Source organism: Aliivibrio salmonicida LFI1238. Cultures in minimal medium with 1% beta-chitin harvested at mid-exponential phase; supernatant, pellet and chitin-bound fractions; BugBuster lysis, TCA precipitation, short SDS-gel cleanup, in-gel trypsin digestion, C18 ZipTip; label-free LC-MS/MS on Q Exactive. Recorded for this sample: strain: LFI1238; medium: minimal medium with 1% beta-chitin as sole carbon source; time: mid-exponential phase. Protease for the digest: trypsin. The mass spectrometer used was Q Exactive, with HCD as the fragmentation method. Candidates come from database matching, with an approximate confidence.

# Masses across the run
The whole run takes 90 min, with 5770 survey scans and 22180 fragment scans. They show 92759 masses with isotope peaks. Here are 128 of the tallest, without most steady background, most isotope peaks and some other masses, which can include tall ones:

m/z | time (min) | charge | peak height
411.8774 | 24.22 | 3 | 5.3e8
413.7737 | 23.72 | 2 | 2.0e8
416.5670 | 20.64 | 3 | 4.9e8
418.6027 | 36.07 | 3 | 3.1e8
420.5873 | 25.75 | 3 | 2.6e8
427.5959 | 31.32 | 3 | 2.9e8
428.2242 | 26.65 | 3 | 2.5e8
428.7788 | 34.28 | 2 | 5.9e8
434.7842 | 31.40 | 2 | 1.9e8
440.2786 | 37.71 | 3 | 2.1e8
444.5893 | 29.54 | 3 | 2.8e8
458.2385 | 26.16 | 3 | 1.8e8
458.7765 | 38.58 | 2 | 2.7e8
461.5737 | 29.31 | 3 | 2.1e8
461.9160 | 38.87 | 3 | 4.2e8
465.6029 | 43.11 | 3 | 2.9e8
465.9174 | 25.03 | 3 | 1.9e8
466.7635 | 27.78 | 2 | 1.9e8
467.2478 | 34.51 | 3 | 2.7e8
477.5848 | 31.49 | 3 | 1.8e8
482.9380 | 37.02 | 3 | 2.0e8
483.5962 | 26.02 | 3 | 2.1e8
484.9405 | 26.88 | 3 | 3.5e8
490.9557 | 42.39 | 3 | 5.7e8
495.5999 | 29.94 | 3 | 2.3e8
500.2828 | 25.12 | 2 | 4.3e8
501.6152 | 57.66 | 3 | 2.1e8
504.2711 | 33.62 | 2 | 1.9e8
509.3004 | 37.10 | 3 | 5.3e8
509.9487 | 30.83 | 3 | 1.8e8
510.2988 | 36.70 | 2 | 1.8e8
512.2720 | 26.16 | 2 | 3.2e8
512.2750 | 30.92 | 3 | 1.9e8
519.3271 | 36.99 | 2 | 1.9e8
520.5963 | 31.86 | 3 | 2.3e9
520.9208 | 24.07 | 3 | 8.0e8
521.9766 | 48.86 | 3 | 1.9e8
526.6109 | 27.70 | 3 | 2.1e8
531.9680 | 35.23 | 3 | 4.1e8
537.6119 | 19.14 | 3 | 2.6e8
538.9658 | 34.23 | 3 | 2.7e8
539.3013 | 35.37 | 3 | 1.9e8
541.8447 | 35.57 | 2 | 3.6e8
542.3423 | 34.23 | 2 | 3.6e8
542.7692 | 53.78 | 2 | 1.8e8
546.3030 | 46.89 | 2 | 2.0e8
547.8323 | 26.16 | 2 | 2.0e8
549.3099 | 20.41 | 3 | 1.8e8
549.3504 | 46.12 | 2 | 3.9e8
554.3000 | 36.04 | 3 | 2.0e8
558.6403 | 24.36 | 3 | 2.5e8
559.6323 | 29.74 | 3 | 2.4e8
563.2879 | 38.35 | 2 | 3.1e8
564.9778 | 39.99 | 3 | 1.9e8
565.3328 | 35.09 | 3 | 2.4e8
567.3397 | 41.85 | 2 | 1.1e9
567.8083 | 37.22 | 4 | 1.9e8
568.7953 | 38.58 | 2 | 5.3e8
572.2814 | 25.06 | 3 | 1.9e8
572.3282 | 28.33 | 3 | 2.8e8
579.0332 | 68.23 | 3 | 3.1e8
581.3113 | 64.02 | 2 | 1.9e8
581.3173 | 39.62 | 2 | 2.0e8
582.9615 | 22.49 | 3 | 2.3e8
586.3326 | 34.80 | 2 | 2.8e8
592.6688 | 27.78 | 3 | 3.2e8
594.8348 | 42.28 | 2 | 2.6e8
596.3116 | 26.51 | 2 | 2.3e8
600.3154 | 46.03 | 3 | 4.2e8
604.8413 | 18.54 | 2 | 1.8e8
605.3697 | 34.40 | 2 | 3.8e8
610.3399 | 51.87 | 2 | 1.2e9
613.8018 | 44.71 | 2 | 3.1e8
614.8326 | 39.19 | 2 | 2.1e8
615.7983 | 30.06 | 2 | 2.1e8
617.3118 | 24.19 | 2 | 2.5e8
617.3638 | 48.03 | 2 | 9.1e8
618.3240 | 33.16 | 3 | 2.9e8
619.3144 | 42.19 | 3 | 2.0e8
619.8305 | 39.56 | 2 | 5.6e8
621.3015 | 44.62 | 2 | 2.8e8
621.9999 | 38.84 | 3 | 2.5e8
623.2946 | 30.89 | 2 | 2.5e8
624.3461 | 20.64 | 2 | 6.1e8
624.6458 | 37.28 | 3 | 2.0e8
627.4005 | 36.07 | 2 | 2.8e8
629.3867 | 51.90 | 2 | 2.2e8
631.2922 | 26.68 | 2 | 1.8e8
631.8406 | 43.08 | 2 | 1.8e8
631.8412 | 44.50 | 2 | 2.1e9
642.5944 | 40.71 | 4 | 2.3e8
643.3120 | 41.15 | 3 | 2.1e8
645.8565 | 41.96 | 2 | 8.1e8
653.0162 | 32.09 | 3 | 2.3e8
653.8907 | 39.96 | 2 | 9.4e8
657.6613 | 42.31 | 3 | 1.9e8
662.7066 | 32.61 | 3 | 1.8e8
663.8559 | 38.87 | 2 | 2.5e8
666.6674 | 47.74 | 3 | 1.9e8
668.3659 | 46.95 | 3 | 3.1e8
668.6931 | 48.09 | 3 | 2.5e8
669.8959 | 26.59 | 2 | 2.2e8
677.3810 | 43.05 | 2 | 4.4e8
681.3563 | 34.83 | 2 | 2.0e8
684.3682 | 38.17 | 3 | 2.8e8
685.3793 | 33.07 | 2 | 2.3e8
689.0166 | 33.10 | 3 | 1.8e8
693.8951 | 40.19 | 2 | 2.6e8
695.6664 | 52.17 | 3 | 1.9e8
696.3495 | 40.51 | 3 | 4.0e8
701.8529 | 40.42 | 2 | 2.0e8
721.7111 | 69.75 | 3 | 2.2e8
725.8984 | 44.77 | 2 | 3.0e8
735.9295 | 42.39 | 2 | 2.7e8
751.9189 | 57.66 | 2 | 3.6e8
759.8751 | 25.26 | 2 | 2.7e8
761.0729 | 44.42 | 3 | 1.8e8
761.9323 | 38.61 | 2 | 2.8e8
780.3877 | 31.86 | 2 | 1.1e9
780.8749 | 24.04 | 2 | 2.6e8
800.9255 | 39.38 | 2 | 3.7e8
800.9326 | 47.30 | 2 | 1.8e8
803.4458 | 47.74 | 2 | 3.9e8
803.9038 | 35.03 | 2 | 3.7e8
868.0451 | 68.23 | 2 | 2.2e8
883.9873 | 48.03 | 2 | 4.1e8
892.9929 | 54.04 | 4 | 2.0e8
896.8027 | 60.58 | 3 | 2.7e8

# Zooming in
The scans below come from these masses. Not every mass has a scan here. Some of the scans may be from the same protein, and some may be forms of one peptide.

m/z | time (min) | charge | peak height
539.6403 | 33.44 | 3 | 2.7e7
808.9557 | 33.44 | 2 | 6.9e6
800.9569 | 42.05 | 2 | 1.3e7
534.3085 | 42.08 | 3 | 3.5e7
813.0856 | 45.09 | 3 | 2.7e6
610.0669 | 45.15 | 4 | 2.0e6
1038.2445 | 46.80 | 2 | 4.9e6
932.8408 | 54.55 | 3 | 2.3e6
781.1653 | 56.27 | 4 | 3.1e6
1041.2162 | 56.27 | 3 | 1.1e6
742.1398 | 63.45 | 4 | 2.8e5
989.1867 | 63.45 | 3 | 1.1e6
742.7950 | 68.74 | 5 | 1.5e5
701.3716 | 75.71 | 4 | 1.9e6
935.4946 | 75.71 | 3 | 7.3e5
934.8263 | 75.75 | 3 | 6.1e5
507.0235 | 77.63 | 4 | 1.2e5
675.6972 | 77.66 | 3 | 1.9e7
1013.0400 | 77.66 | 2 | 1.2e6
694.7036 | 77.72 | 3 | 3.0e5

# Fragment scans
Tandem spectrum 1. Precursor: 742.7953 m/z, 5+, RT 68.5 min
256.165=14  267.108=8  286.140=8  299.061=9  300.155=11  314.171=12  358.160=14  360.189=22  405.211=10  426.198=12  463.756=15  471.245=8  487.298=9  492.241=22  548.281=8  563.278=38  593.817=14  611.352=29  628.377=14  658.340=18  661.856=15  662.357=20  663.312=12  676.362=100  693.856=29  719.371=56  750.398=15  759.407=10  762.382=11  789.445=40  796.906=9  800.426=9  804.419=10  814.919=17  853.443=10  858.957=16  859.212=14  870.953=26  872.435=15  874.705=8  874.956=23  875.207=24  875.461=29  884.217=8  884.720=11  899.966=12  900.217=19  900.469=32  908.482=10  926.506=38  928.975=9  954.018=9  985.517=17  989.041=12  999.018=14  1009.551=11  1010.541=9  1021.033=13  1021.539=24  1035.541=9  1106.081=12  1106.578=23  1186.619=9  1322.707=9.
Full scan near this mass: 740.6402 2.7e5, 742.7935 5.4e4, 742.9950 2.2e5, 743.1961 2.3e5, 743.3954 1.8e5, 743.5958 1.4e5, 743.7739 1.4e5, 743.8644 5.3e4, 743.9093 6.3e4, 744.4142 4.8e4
Proposed sequence: LTGLEHEKILDEYKALLDEIAELM(ox)HILASTER
Estimated probability: 0.99
Peak annotations:
405.211	y_3
492.241	y_4
563.278	y_5
676.362	y_6
789.445	y_7
926.506	y_8
463.756	y_8^2
1186.619	y_10
593.817	y_10^2
658.340	y_11^2
693.856	y_12^2
750.398	y_13^2
814.919	y_14^2
872.435	y_15^2
928.975	y_16^2
985.517	y_17^2
1021.033	y_18^2
908.482	b_8
870.953	b_15^2
1106.081	b_19^2
1322.707	y_12-CH4SO
661.856	y_12-CH4SO^2
989.041	y_18-CH4SO^2
762.382	b_7-H2O
267.108	internal EH
300.155	internal GLE
314.171	internal EIA
358.160	internal LDE
471.245	internal ILDE
662.357	y_12-CH4SO^2 M+1
1021.539	y_18^2 M+1
1106.578	b_19^2 M+1

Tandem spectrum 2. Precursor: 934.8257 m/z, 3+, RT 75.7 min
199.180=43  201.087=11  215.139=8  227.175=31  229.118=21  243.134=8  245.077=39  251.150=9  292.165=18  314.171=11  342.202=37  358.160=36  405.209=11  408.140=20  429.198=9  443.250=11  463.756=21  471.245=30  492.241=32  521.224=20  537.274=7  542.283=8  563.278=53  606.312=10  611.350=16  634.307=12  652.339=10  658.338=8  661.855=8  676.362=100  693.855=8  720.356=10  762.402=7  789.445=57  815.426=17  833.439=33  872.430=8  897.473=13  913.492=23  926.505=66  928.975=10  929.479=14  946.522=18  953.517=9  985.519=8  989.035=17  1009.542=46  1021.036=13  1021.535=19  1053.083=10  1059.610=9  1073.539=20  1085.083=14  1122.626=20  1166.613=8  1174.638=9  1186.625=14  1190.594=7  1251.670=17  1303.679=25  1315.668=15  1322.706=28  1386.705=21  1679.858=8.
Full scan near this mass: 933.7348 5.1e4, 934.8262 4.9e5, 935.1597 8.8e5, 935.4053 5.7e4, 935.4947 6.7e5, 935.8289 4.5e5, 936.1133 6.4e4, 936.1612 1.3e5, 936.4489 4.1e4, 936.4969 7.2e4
Relative to scan 1, this peptide measures about 907.48 Da lighter. The peaks in common include that scan's y_8^2, y_10, y_11^2, y_12^2, y_15^2, y_16^2, y_17^2 and y_18^2. Shifted by that mass, divided by the ion's charge: that scan's b_19^2 to 652.339 (b_11^2 here).
Proposed sequence: ILDEYKALLDEIAELM(ox)HILASTER
Estimated probability: 0.99
Peak annotations:
405.209	y_3
492.241	y_4
563.278	y_5
676.362	y_6
789.445	y_7
926.505	y_8
463.756	y_8^2
1073.539	y_9
537.274	y_9^2
1186.625	y_10
1315.668	y_11
658.338	y_11^2
1386.705	y_12
693.855	y_12^2
872.430	y_15^2
928.975	y_16^2
985.519	y_17^2
1021.036	y_18^2
1085.083	y_19^2
1166.613	y_20^2
227.175	b_2
342.202	b_3
471.245	b_4
634.307	b_5
762.402	b_6
833.439	b_7
946.522	b_8
1059.610	b_9
1174.638	b_10
1303.679	b_11
652.339	b_11^2
1009.542	y_9-CH4SO
1122.626	y_10-CH4SO
1251.670	y_11-CH4SO
1322.706	y_12-CH4SO
661.855	y_12-CH4SO^2
1679.858	y_15-CH4SO
953.517	y_17-CH4SO^2
989.035	y_18-CH4SO^2
1053.083	y_19-CH4SO^2
815.426	b_7-H2O
199.180	a_2
443.250	a_4
606.312	a_5
913.492	precursor-CH4SO^3
201.087	internal AE
215.139	internal EI-CO
229.118	internal LD
243.134	internal EI
245.077	internal DE
251.150	internal HI
292.165	internal YK
314.171	internal EIA
358.160	internal LDE
408.140	internal DEY
429.198	internal DEIA
521.224	internal LDEY
929.479	y_16^2 M+1
1021.535	y_18^2 M+1

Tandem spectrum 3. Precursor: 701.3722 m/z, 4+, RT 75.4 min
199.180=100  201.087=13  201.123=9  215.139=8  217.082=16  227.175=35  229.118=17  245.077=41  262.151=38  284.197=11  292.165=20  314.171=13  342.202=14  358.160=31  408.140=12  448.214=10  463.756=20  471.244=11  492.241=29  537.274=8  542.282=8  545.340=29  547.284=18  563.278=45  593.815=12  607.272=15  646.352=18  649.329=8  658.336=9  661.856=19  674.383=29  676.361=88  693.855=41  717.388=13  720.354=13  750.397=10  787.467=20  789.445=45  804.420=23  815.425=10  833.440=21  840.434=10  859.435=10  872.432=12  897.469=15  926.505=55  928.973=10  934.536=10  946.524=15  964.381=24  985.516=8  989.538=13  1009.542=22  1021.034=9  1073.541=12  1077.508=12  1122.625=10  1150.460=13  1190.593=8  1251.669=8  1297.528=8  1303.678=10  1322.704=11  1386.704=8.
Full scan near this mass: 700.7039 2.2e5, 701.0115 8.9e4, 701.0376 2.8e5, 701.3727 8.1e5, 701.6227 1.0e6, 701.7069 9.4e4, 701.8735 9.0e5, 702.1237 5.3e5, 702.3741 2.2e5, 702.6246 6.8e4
The same neutral mass as scan 2, in a different charge state and at about the same time. Recurring here: that scan's y_9^2, y_11^2, y_12, y_12^2, y_15^2, y_16^2, y_17^2 and y_18^2.
Proposed sequence: ILDEYKALLDEIAELM(ox)HILASTER
Estimated probability: 0.99
Peak annotations:
492.241	y_4
563.278	y_5
676.361	y_6
789.445	y_7
926.505	y_8
463.756	y_8^2
1073.541	y_9
537.274	y_9^2
593.815	y_10^2
658.336	y_11^2
1386.704	y_12
693.855	y_12^2
750.397	y_13^2
872.432	y_15^2
928.973	y_16^2
985.516	y_17^2
1021.034	y_18^2
859.435	y_22^3
227.175	b_2
342.202	b_3
471.244	b_4
833.440	b_7
946.524	b_8
1303.678	b_11
1009.542	y_9-CH4SO
1122.625	y_10-CH4SO
1251.669	y_11-CH4SO
649.329	y_11-H2O^2
1322.704	y_12-CH4SO
661.856	y_12-CH4SO^2
840.434	y_15-CH4SO^2
815.425	b_7-H2O
199.180	a_2
201.087	internal AE
201.123	internal LD-CO
217.082	internal DE-CO
229.118	internal LD
245.077	internal DE
292.165	internal YK
314.171	internal EIA
358.160	internal LDE
408.140	internal DEY
Looks chimeric with: AIVAEVNEAASGALSAVVADSR, charge 3, m/z 700.70; its peaks: y_2 262.151, b_3 284.197, y_4 448.214, y_5 547.284, y_6 646.352, y_7 717.388, y_8 804.420, b_9 897.469

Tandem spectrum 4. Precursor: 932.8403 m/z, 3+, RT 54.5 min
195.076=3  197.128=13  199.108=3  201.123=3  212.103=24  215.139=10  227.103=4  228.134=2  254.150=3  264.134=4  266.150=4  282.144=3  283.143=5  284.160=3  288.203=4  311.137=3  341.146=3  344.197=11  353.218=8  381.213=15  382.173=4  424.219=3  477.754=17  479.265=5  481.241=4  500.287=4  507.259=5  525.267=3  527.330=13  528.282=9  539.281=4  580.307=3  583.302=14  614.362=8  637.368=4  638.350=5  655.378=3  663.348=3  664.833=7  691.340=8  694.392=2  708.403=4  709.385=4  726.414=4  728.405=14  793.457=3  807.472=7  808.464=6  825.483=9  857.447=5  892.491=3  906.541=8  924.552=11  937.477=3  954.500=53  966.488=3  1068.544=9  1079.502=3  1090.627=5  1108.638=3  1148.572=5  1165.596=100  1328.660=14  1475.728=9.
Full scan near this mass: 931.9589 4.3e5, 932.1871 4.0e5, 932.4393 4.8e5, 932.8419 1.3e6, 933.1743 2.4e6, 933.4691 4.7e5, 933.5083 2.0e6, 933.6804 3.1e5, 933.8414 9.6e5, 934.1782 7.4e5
Proposed sequence: ALLDEIAELM(ox)HILASTERLMEIIR
Estimated probability: 0.20
Runners-up: ALLDEIAELMHILASTERLM(ox)EIIR, 0.15; something else, 0.65
Peak annotations for the leading candidate:
288.203	y_2
655.378	b_6
726.414	b_7
637.368	b_6-H2O
708.403	b_7-H2O

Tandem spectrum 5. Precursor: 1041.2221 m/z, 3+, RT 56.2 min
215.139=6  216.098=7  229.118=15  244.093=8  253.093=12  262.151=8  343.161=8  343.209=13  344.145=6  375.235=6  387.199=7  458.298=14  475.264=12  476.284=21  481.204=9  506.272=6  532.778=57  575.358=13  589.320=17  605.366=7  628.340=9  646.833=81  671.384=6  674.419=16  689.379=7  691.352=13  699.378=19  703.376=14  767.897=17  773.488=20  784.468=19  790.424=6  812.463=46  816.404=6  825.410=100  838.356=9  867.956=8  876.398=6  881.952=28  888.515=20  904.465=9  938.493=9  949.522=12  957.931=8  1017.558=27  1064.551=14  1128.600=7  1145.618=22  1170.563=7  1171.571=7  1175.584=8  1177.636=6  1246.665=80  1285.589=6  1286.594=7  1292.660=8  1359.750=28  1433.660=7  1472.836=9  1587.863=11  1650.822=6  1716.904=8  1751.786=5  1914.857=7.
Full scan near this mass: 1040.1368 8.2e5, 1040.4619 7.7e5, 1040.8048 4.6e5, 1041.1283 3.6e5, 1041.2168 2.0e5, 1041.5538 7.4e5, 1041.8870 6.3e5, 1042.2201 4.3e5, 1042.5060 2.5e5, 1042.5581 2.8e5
Proposed sequence: RTEIGAAIHDIDIEDLITQEDVVVTLSR
Estimated probability: 0.99
Peak annotations:
262.151	y_2
375.235	y_3
476.284	y_4
674.419	y_6
773.488	y_7
888.515	y_8
1017.558	y_9
1145.618	y_10
1246.665	y_11
1359.750	y_12
1472.836	y_13
1587.863	y_14
1716.904	y_15
387.199	b_3
628.340	b_6
699.378	b_7
812.463	b_8
949.522	b_9
475.264	b_9^2
1064.551	b_10
532.778	b_10^2
1177.636	b_11
589.320	b_11^2
1292.660	b_12
646.833	b_12^2
703.376	b_13^2
767.897	b_14^2
825.410	b_15^2
881.952	b_16^2
938.493	b_17^2
1128.600	y_10-NH3
816.404	b_15-H2O^2
671.384	a_7
784.468	a_8
215.139	internal IT
229.118	internal DI
253.093	internal HD
344.145	internal DID
481.204	internal HDID

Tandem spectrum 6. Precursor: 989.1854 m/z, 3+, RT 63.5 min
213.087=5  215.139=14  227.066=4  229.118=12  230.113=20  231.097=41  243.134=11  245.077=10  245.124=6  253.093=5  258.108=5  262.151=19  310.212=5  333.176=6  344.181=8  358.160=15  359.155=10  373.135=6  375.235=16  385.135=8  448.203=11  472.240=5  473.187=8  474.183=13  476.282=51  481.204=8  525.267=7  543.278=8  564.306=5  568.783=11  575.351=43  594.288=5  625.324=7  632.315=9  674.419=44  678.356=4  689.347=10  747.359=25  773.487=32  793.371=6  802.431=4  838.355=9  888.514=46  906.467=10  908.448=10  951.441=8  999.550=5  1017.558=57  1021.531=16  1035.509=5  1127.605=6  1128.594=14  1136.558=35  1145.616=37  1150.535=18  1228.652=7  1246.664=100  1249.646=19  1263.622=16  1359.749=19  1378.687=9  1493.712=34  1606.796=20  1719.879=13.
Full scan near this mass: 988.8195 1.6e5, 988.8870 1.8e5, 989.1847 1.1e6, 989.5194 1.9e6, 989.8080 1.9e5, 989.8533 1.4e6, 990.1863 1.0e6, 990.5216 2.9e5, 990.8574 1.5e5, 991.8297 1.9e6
Relative to scan 5, the neutral mass is about 156.11 Da lighter. Recurring here: that scan's y_4, y_6, y_7, y_8, y_9, y_10, y_11 and y_12. Moved by the same mass: that scan's b_6 to 472.240 (b_5 here), b_7 to 543.278 (b_6 here), b_10 to 908.448 (b_9 here), b_11 to 1021.531 (b_10 here), b_12 to 1136.558 (b_11 here).
Proposed sequence: TEIGAAIHDIDIEDLITQEDVVVTLSR
Estimated probability: 0.99
Peak annotations:
262.151	y_2
375.235	y_3
476.282	y_4
575.351	y_5
674.419	y_6
773.487	y_7
888.514	y_8
1017.558	y_9
1145.616	y_10
1246.664	y_11
1359.749	y_12
231.097	b_2
344.181	b_3
472.240	b_5
543.278	b_6
908.448	b_9
1021.531	b_10
1136.558	b_11
568.783	b_11^2
1249.646	b_12
625.324	b_12^2
1378.687	b_13
1493.712	b_14
747.359	b_14^2
1606.796	b_15
1719.879	b_16
245.124	y_2-NH3
999.550	y_9-H2O
1127.605	y_10-H2O
1128.594	y_10-NH3
564.306	y_10-H2O^2
1228.652	y_11-H2O
213.087	b_2-H2O
525.267	b_6-H2O
215.139	internal IT
227.066	internal ED-H2O
229.118	internal DI
230.113	internal TQ
243.134	internal EI
245.077	internal ED
253.093	internal HD
258.108	internal QE
358.160	internal DIE
359.155	internal TQE
373.135	internal QED
473.187	internal DIED
474.183	internal TQED
481.204	internal HDID

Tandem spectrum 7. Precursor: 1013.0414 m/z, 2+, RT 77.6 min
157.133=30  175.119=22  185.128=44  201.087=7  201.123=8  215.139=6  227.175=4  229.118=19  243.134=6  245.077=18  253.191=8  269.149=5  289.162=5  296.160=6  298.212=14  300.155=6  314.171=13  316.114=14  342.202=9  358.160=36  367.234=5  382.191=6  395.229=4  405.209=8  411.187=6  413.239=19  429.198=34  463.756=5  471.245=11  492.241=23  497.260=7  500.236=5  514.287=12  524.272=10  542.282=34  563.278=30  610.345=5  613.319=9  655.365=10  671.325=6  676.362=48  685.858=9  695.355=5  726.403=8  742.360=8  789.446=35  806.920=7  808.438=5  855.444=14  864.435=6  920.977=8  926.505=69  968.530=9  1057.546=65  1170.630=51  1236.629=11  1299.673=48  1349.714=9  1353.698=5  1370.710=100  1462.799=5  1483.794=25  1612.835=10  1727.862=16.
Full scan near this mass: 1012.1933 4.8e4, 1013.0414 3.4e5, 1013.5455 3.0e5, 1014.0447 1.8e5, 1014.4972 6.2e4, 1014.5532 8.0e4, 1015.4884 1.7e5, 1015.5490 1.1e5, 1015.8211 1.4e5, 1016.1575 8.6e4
Relative to scan 2, the neutral mass is about 777.39 Da lighter. Shared peaks include that scan's y_3, y_4, y_5, y_6, y_7 and y_8.
Proposed sequence: ALLDEIAELMHILASTER
Estimated probability: 0.99
Peak annotations:
175.119	y_1
405.209	y_3
492.241	y_4
563.278	y_5
676.362	y_6
789.446	y_7
926.505	y_8
1057.546	y_9
1170.630	y_10
1299.673	y_11
1370.710	y_12
685.858	y_12^2
1483.794	y_13
1612.835	y_14
806.920	y_14^2
1727.862	y_15
864.435	y_15^2
920.977	y_16^2
185.128	b_2
298.212	b_3
413.239	b_4
542.282	b_5
655.365	b_6
726.403	b_7
855.444	b_8
968.530	b_9
1236.629	b_11
1349.714	b_12
1462.799	b_13
395.229	b_4-H2O
524.272	b_5-H2O
157.133	a_2
514.287	a_5
201.087	internal AE
201.123	internal LD-CO
215.139	internal EI-CO
227.175	internal LL
229.118	internal LD
243.134	internal EI
245.077	internal DE
296.160	internal EIA-H2O
314.171	internal EIA
342.202	internal LLD
358.160	internal LDE
382.191	internal LMH
429.198	internal DEIA
471.245	internal LLDE

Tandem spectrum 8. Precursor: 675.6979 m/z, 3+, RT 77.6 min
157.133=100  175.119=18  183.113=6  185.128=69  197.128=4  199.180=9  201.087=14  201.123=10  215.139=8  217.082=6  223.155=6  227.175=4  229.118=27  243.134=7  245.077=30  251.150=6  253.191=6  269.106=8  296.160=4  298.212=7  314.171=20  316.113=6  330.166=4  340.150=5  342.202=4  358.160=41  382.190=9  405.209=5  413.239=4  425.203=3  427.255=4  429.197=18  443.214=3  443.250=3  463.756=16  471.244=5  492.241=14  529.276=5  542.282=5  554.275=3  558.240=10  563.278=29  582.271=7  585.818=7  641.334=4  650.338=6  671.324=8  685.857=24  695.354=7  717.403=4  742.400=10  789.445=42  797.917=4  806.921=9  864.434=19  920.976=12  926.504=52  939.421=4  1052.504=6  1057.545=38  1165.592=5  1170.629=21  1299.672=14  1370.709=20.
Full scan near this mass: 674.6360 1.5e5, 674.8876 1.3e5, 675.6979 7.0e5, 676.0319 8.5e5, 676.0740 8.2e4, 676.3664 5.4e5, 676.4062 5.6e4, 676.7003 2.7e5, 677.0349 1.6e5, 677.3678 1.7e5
The same neutral mass as scan 7, at another charge and at about the same time. Recurring here: that scan's y_9, y_10, y_11, y_12, y_12^2, y_14^2, y_15^2 and y_16^2.
Proposed sequence: ALLDEIAELMHILASTER
Estimated probability: 0.99
Peak annotations:
175.119	y_1
405.209	y_3
492.241	y_4
563.278	y_5
789.445	y_7
926.504	y_8
463.756	y_8^2
1057.545	y_9
529.276	y_9^2
1170.629	y_10
585.818	y_10^2
1299.672	y_11
650.338	y_11^2
1370.709	y_12
685.857	y_12^2
742.400	y_13^2
806.921	y_14^2
864.434	y_15^2
920.976	y_16^2
185.128	b_2
298.212	b_3
413.239	b_4
542.282	b_5
641.334	y_11-H2O^2
797.917	y_14-H2O^2
157.133	a_2
199.180	internal LL-CO
201.087	internal AE
201.123	internal LD-CO
215.139	internal EI-CO
217.082	internal DE-CO
223.155	internal HI-CO
227.175	internal LL
229.118	internal LD
243.134	internal EI
245.077	internal DE
251.150	internal HI
269.106	internal MH
296.160	internal EIA-H2O
314.171	internal EIA
340.150	internal LDE-H2O
342.202	internal LLD
358.160	internal LDE
382.190	internal LMH
427.255	internal IAEL
429.197	internal DEIA
443.214	internal EIAE
471.244	internal LLDE

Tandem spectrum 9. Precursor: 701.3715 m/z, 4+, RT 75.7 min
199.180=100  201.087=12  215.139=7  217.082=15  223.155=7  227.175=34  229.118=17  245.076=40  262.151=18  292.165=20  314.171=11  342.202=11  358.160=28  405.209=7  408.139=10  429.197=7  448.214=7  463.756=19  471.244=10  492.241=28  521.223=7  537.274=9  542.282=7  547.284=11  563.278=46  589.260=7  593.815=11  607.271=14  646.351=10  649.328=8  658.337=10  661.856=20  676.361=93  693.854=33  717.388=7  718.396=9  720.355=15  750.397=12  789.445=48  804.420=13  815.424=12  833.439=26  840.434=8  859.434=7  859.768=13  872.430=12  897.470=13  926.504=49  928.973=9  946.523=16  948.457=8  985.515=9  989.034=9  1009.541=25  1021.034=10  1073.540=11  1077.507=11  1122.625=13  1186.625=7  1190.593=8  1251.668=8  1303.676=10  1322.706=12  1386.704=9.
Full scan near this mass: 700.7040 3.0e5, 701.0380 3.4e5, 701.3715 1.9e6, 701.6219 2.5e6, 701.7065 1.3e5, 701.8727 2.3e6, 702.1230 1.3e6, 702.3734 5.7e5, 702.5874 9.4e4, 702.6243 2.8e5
Same neutral mass as scan 2, in a different charge state and at about the same time. Recurring here: scan 2's y_10, y_11^2, y_12, y_12^2, y_15^2, y_16^2, y_17^2 and y_18^2.
Proposed sequence: ILDEYKALLDEIAELM(ox)HILASTER
Estimated probability: 0.99
Peak annotations:
405.209	y_3
492.241	y_4
563.278	y_5
676.361	y_6
789.445	y_7
926.504	y_8
463.756	y_8^2
1073.540	y_9
537.274	y_9^2
1186.625	y_10
593.815	y_10^2
658.337	y_11^2
1386.704	y_12
693.854	y_12^2
750.397	y_13^2
872.430	y_15^2
928.973	y_16^2
985.515	y_17^2
1021.034	y_18^2
859.434	y_22^3
227.175	b_2
342.202	b_3
471.244	b_4
833.439	b_7
946.523	b_8
1303.676	b_11
1009.541	y_9-CH4SO
1122.625	y_10-CH4SO
1251.668	y_11-CH4SO
649.328	y_11-H2O^2
1322.706	y_12-CH4SO
661.856	y_12-CH4SO^2
718.396	y_13-CH4SO^2
840.434	y_15-CH4SO^2
989.034	y_18-CH4SO^2
815.424	b_7-H2O
199.180	a_2
201.087	internal AE
217.082	internal DE-CO
229.118	internal LD
245.076	internal DE
292.165	internal YK
314.171	internal EIA
358.160	internal LDE
408.139	internal DEY
429.197	internal DEIA
521.223	internal LDEY
859.768	y_22^3 M+1

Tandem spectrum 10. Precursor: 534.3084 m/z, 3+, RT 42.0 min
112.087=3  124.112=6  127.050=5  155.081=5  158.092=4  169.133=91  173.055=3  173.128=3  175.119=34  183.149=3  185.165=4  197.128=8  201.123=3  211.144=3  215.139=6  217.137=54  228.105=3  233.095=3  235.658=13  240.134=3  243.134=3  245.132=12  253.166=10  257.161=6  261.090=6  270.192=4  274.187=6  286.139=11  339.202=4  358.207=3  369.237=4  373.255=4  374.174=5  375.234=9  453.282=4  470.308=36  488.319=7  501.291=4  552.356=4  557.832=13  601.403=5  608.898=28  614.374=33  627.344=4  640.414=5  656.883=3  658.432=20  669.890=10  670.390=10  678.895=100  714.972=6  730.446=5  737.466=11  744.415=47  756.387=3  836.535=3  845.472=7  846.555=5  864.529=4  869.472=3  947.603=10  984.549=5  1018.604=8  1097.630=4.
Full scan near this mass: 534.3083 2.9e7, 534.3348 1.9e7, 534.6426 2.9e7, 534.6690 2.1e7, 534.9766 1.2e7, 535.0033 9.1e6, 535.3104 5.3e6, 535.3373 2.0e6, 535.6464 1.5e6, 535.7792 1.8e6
Proposed sequence: LMEIIRDELITVR
Estimated probability: 0.99
Peak annotations:
175.119	y_1
274.187	y_2
375.234	y_3
488.319	y_4
601.403	y_5
730.446	y_6
845.472	y_7
501.291	y_8^2
557.832	y_9^2
614.374	y_10^2
678.895	y_11^2
744.415	y_12^2
245.132	b_2
374.174	b_3
158.092	y_1-NH3
257.161	y_2-NH3
358.207	y_3-NH3
470.308	y_4-H2O
235.658	y_4-H2O^2
984.549	y_8-NH3
1097.630	y_9-NH3
669.890	y_11-H2O^2
217.137	a_2
173.128	internal TV-CO
197.128	internal IT-H2O
201.123	internal TV
215.139	internal IT
233.095	internal ME-CO
243.134	internal EI
261.090	internal ME
270.192	internal IR
112.087	R-NH3 immonium
670.390	y_11-H2O^2 M+1
Looks chimeric with: GDLVIRPLPGLPVVR, charge 3, m/z 534.34; its peaks: b_2 173.055, b_3 286.139, y_3 373.255, y_6 640.414, y_7 737.466, b_8 864.529, y_9 947.603, b_10 1018.604

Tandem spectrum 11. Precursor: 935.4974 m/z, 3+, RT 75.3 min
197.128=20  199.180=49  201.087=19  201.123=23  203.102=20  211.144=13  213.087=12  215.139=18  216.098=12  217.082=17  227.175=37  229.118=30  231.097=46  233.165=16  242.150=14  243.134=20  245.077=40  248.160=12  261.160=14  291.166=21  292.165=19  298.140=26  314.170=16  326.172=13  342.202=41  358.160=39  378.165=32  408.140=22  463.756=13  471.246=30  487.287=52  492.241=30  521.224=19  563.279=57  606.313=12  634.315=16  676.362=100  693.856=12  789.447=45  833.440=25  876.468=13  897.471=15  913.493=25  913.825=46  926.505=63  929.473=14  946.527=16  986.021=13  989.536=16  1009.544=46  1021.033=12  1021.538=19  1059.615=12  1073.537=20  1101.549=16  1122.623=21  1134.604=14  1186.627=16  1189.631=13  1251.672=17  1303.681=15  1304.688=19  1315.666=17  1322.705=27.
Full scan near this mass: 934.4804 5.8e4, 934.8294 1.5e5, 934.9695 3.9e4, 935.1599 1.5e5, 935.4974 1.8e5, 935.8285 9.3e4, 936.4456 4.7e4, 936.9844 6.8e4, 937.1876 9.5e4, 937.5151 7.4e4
Proposed sequence: ILDEYKALLDEIAELM(ox)HILASTER isolated at M+2
Estimated probability: 0.99
Peak annotations:
492.241	y_4
563.279	y_5
676.362	y_6
789.447	y_7
926.505	y_8
463.756	y_8^2
1073.537	y_9
1186.627	y_10
1315.666	y_11
693.856	y_12^2
1021.033	y_18^2
227.175	b_2
342.202	b_3
471.246	b_4
634.315	b_5
833.440	b_7
946.527	b_8
1059.615	b_9
1303.681	b_11
1009.544	y_9-CH4SO
1122.623	y_10-CH4SO
1251.672	y_11-CH4SO
1322.705	y_12-CH4SO
199.180	a_2
606.313	a_5
913.493	precursor-CH4SO^3
314.170	internal EIA
358.160	internal LDE
408.140	internal DEY
521.224	internal LDEY
913.825	precursor-CH4SO^3 M+1
1021.538	y_18^2 M+1
1304.688	b_11 M+1

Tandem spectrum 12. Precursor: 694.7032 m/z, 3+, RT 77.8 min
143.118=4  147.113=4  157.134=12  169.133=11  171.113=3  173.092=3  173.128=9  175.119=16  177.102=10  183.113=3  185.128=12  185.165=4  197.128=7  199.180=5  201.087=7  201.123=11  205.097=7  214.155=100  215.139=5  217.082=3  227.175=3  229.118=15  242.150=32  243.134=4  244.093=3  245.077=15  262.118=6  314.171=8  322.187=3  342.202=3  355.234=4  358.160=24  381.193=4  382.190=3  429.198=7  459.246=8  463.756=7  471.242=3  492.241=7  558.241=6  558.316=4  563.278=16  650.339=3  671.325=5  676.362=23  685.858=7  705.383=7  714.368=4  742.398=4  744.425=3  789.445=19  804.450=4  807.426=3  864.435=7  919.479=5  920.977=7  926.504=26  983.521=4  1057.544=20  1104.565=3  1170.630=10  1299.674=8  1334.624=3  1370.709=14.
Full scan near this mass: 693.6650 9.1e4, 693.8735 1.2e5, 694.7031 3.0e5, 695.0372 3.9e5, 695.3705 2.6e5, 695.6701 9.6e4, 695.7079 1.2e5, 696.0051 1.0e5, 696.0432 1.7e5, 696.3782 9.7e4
Compared with scan 8, this peptide measures about 57.02 Da heavier. The peaks in common include scan 8's y_10, y_11, y_11^2, y_12, y_12^2, y_13^2, y_15^2 and y_16^2. Shifted by that mass: that scan's b_2 to 242.150, b_3 to 355.234.
Proposed sequence: (cam)-ALLDEIAELMHILASTER
Estimated probability: 0.65
Runners-up: something else, 0.35
Peak annotations:
175.119	y_1
492.241	y_4
563.278	y_5
676.362	y_6
789.445	y_7
926.504	y_8
463.756	y_8^2
1057.544	y_9
1170.630	y_10
1299.674	y_11
650.339	y_11^2
1370.709	y_12
685.858	y_12^2
742.398	y_13^2
864.435	y_15^2
920.977	y_16^2
242.150	b_2
355.234	b_3
214.155	a_2
157.134	internal IA-CO
173.092	internal AE-CO
185.128	internal IA
199.180	internal LL-CO
201.087	internal AE
201.123	internal LD-CO
215.139	internal EI-CO
217.082	internal DE-CO
227.175	internal LL
229.118	internal LD
243.134	internal EI
245.077	internal DE
314.171	internal EIA
342.202	internal LLD
358.160	internal LDE
382.190	internal LMH
429.198	internal DEIA
471.242	internal LLDE

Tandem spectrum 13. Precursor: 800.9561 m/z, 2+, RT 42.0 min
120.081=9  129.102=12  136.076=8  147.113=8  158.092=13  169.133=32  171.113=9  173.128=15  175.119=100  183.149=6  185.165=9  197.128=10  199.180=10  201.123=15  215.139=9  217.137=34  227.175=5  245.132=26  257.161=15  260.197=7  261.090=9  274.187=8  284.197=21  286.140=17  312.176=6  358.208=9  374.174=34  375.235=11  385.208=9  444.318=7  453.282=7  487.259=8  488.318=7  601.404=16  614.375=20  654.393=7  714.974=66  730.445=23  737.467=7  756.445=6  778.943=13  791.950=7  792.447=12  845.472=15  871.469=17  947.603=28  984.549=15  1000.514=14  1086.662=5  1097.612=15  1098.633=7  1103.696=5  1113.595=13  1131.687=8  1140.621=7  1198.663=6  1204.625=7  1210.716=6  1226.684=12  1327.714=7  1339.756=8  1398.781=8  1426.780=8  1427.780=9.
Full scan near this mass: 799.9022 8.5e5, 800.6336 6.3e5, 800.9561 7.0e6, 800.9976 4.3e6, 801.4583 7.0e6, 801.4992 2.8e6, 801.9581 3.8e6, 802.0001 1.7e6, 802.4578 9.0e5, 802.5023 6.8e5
The same neutral mass as scan 10, at another charge and at about the same time. The peaks in common include that scan's y_1, y_2, y_3, y_4, y_5, y_6, y_7 and y_10^2.
Proposed sequence: LMEIIRDELITVR
Estimated probability: 0.99
Peak annotations:
175.119	y_1
274.187	y_2
375.235	y_3
488.318	y_4
601.404	y_5
730.445	y_6
845.472	y_7
614.375	y_10^2
245.132	b_2
374.174	b_3
487.259	b_4
756.445	b_6
871.469	b_7
1000.514	b_8
1113.595	b_9
1226.684	b_10
158.092	y_1-NH3
257.161	y_2-NH3
358.208	y_3-NH3
984.549	y_8-NH3
1210.716	y_10-NH3
1339.756	y_11-NH3
217.137	a_2
791.950	precursor-H2O^2
792.447	precursor-NH3^2
173.128	internal TV-CO
197.128	internal IT-H2O
199.180	internal II-CO
201.123	internal TV
215.139	internal IT
227.175	internal II
261.090	internal ME
Looks chimeric with: GDLVIRPLPGLPVVR, charge 2, m/z 801.00; its peaks: b_3 286.140, b_4 385.208, b_6 654.393, y_7 737.467, y_9 947.603, b_11 1131.687

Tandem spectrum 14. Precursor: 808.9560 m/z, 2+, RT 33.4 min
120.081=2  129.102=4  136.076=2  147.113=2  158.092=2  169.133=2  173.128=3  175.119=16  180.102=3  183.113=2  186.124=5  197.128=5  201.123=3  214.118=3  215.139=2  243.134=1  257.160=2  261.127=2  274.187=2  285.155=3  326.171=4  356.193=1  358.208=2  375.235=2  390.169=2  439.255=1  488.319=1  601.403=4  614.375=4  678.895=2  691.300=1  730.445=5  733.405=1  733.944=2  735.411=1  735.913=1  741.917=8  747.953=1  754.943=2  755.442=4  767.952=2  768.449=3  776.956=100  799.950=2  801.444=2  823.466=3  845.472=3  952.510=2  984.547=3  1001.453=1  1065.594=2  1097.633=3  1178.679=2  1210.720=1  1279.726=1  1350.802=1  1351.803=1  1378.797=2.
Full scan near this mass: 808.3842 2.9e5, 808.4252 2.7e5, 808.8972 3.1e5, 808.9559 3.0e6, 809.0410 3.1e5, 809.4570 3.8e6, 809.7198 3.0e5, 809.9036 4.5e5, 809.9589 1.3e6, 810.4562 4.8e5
Relative to scan 10, the neutral mass is about 15.99 Da heavier. The peaks in common include scan 10's y_2, y_3, y_4, y_5, y_6, y_7, y_10^2 and y_11^2. Moved by the same mass: scan 10's b_2 to 261.127, b_3 to 390.169.
Proposed sequence: LM(ox)EIIRDELITVR
Estimated probability: 0.99
Peak annotations:
175.119	y_1
274.187	y_2
375.235	y_3
488.319	y_4
601.403	y_5
730.445	y_6
845.472	y_7
614.375	y_10^2
678.895	y_11^2
261.127	b_2
390.169	b_3
158.092	y_1-NH3
257.160	y_2-NH3
358.208	y_3-NH3
984.547	y_8-NH3
1097.633	y_9-NH3
1210.720	y_10-NH3
197.128	b_2-CH4SO
326.171	b_3-CH4SO
439.255	b_4-CH4SO
823.466	b_7-CH4SO
952.510	b_8-CH4SO
1065.594	b_9-CH4SO
1178.679	b_10-CH4SO
1279.726	b_11-CH4SO
1378.797	b_12-CH4SO
776.956	precursor-CH4SO^2
799.950	precursor-H2O^2

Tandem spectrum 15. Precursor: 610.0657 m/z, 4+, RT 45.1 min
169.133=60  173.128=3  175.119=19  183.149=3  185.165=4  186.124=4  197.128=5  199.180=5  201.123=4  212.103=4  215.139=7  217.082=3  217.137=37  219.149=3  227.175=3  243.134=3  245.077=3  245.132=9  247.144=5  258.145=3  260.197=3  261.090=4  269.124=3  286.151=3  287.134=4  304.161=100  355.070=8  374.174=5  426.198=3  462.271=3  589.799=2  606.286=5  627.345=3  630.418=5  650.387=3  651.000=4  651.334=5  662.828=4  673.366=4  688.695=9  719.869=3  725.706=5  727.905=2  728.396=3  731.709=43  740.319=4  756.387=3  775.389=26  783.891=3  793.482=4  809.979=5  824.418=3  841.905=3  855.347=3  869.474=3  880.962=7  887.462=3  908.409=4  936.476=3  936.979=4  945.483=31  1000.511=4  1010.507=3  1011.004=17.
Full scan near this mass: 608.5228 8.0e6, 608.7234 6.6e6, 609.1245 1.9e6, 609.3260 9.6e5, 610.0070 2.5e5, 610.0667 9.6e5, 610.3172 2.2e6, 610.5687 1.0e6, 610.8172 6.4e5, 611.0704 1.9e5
Compared with scan 10, the neutral mass is about 836.33 Da heavier. Recurring here: scan 10's b_2, b_3 and y_1.
Proposed sequence: LMEIIRDELITVRDTYGDER
Estimated probability: 0.99
Peak annotations:
175.119	y_1
304.161	y_2
740.319	y_6
855.347	y_7
606.286	y_10^2
662.828	y_11^2
783.891	y_13^2
651.000	y_16^3
688.695	y_17^3
731.709	y_18^3
775.389	y_19^3
245.132	b_2
374.174	b_3
1000.511	b_8
286.151	y_2-H2O
287.134	y_2-NH3
217.137	a_2
173.128	internal TV-CO
197.128	internal IT-H2O
199.180	internal II-CO
201.123	internal TV
215.139	internal IT
217.082	internal DT
227.175	internal II
243.134	internal EI
245.077	internal DE
261.090	internal ME
651.334	y_16^3 M+1

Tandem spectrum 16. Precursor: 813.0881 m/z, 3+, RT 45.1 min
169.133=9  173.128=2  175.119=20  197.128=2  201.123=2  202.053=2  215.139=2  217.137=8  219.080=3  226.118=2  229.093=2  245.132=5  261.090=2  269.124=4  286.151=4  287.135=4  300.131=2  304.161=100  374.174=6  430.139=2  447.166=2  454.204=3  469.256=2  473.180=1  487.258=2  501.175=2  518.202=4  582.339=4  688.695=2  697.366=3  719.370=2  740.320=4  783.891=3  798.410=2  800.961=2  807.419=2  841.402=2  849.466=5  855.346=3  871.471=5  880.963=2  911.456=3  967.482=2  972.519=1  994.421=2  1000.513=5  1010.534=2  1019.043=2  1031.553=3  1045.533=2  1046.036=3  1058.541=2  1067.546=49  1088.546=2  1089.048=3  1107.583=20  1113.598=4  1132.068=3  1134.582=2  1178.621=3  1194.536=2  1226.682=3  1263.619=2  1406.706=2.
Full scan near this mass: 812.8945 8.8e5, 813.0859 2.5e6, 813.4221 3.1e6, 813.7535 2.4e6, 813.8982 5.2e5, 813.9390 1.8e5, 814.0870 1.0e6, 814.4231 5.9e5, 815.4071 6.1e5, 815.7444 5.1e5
The same neutral mass as scan 15, at another charge and at about the same time. The peaks in common include scan 15's b_3, b_8, y_1, y_2, y_6, y_7, y_13^2 and y_17^3.
Proposed sequence: LMEIIRDELITVRDTYGDER
Estimated probability: 0.99
Peak annotations:
175.119	y_1
304.161	y_2
740.320	y_6
855.346	y_7
719.370	y_12^2
783.891	y_13^2
841.402	y_14^2
688.695	y_17^3
245.132	b_2
374.174	b_3
487.258	b_4
871.471	b_7
1000.513	b_8
1113.598	b_9
1226.682	b_10
849.466	b_14^2
1067.546	b_18^2
1132.068	b_19^2
286.151	y_2-H2O
287.135	y_2-NH3
994.421	y_8-NH3
1194.536	y_10-NH3
967.482	y_16-NH3^2
1088.546	y_18-NH3^2
972.519	b_16-H2O^2
1058.541	b_18-H2O^2
217.137	a_2
173.128	internal TV-CO
197.128	internal IT-H2O
201.123	internal TV
215.139	internal IT
261.090	internal ME
1089.048	y_18-NH3^2 M+1

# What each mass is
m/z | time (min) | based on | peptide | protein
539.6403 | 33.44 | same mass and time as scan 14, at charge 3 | LM(ox)EIIRDELITVR | gyrA
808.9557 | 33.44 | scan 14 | LM(ox)EIIRDELITVR | gyrA
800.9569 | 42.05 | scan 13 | LMEIIRDELITVR | gyrA
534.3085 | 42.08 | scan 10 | LMEIIRDELITVR | gyrA
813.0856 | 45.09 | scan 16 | LMEIIRDELITVRDTYGDER | gyrA
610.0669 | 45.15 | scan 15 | LMEIIRDELITVRDTYGDER | gyrA
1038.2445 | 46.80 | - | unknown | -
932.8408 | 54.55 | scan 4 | ALLDEIAELM(ox)HILASTERLMEIIR (only a guess) | gyrA, if the peptide is right
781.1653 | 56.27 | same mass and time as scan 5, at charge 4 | RTEIGAAIHDIDIEDLITQEDVVVTLSR | gyrA
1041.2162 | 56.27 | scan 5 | RTEIGAAIHDIDIEDLITQEDVVVTLSR | gyrA
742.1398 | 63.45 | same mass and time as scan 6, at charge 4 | TEIGAAIHDIDIEDLITQEDVVVTLSR | gyrA
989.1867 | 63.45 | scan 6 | TEIGAAIHDIDIEDLITQEDVVVTLSR | gyrA
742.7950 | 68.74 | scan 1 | LTGLEHEKILDEYKALLDEIAELM(ox)HILASTER | gyrA
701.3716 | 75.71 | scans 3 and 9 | ILDEYKALLDEIAELM(ox)HILASTER | gyrA
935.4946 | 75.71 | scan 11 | ILDEYKALLDEIAELM(ox)HILASTER isolated at M+2 | gyrA
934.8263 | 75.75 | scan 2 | ILDEYKALLDEIAELM(ox)HILASTER | gyrA
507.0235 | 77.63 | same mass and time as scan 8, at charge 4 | ALLDEIAELMHILASTER | gyrA
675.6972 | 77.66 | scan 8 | ALLDEIAELMHILASTER | gyrA
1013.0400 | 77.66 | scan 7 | ALLDEIAELMHILASTER | gyrA
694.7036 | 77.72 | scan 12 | (cam)-ALLDEIAELMHILASTER (uncertain) | gyrA, if the peptide is right

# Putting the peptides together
- Scans 1, 2, 3, 5, 6, 7, 8, 9, 10, 11, 13, 14, 15 and 16: 7 peptides of DNA gyrase subunit A (gyrA, B6EN41). These scans cover residues 471-550 of its 885 residues. Scans 4 and 12 may belong here too.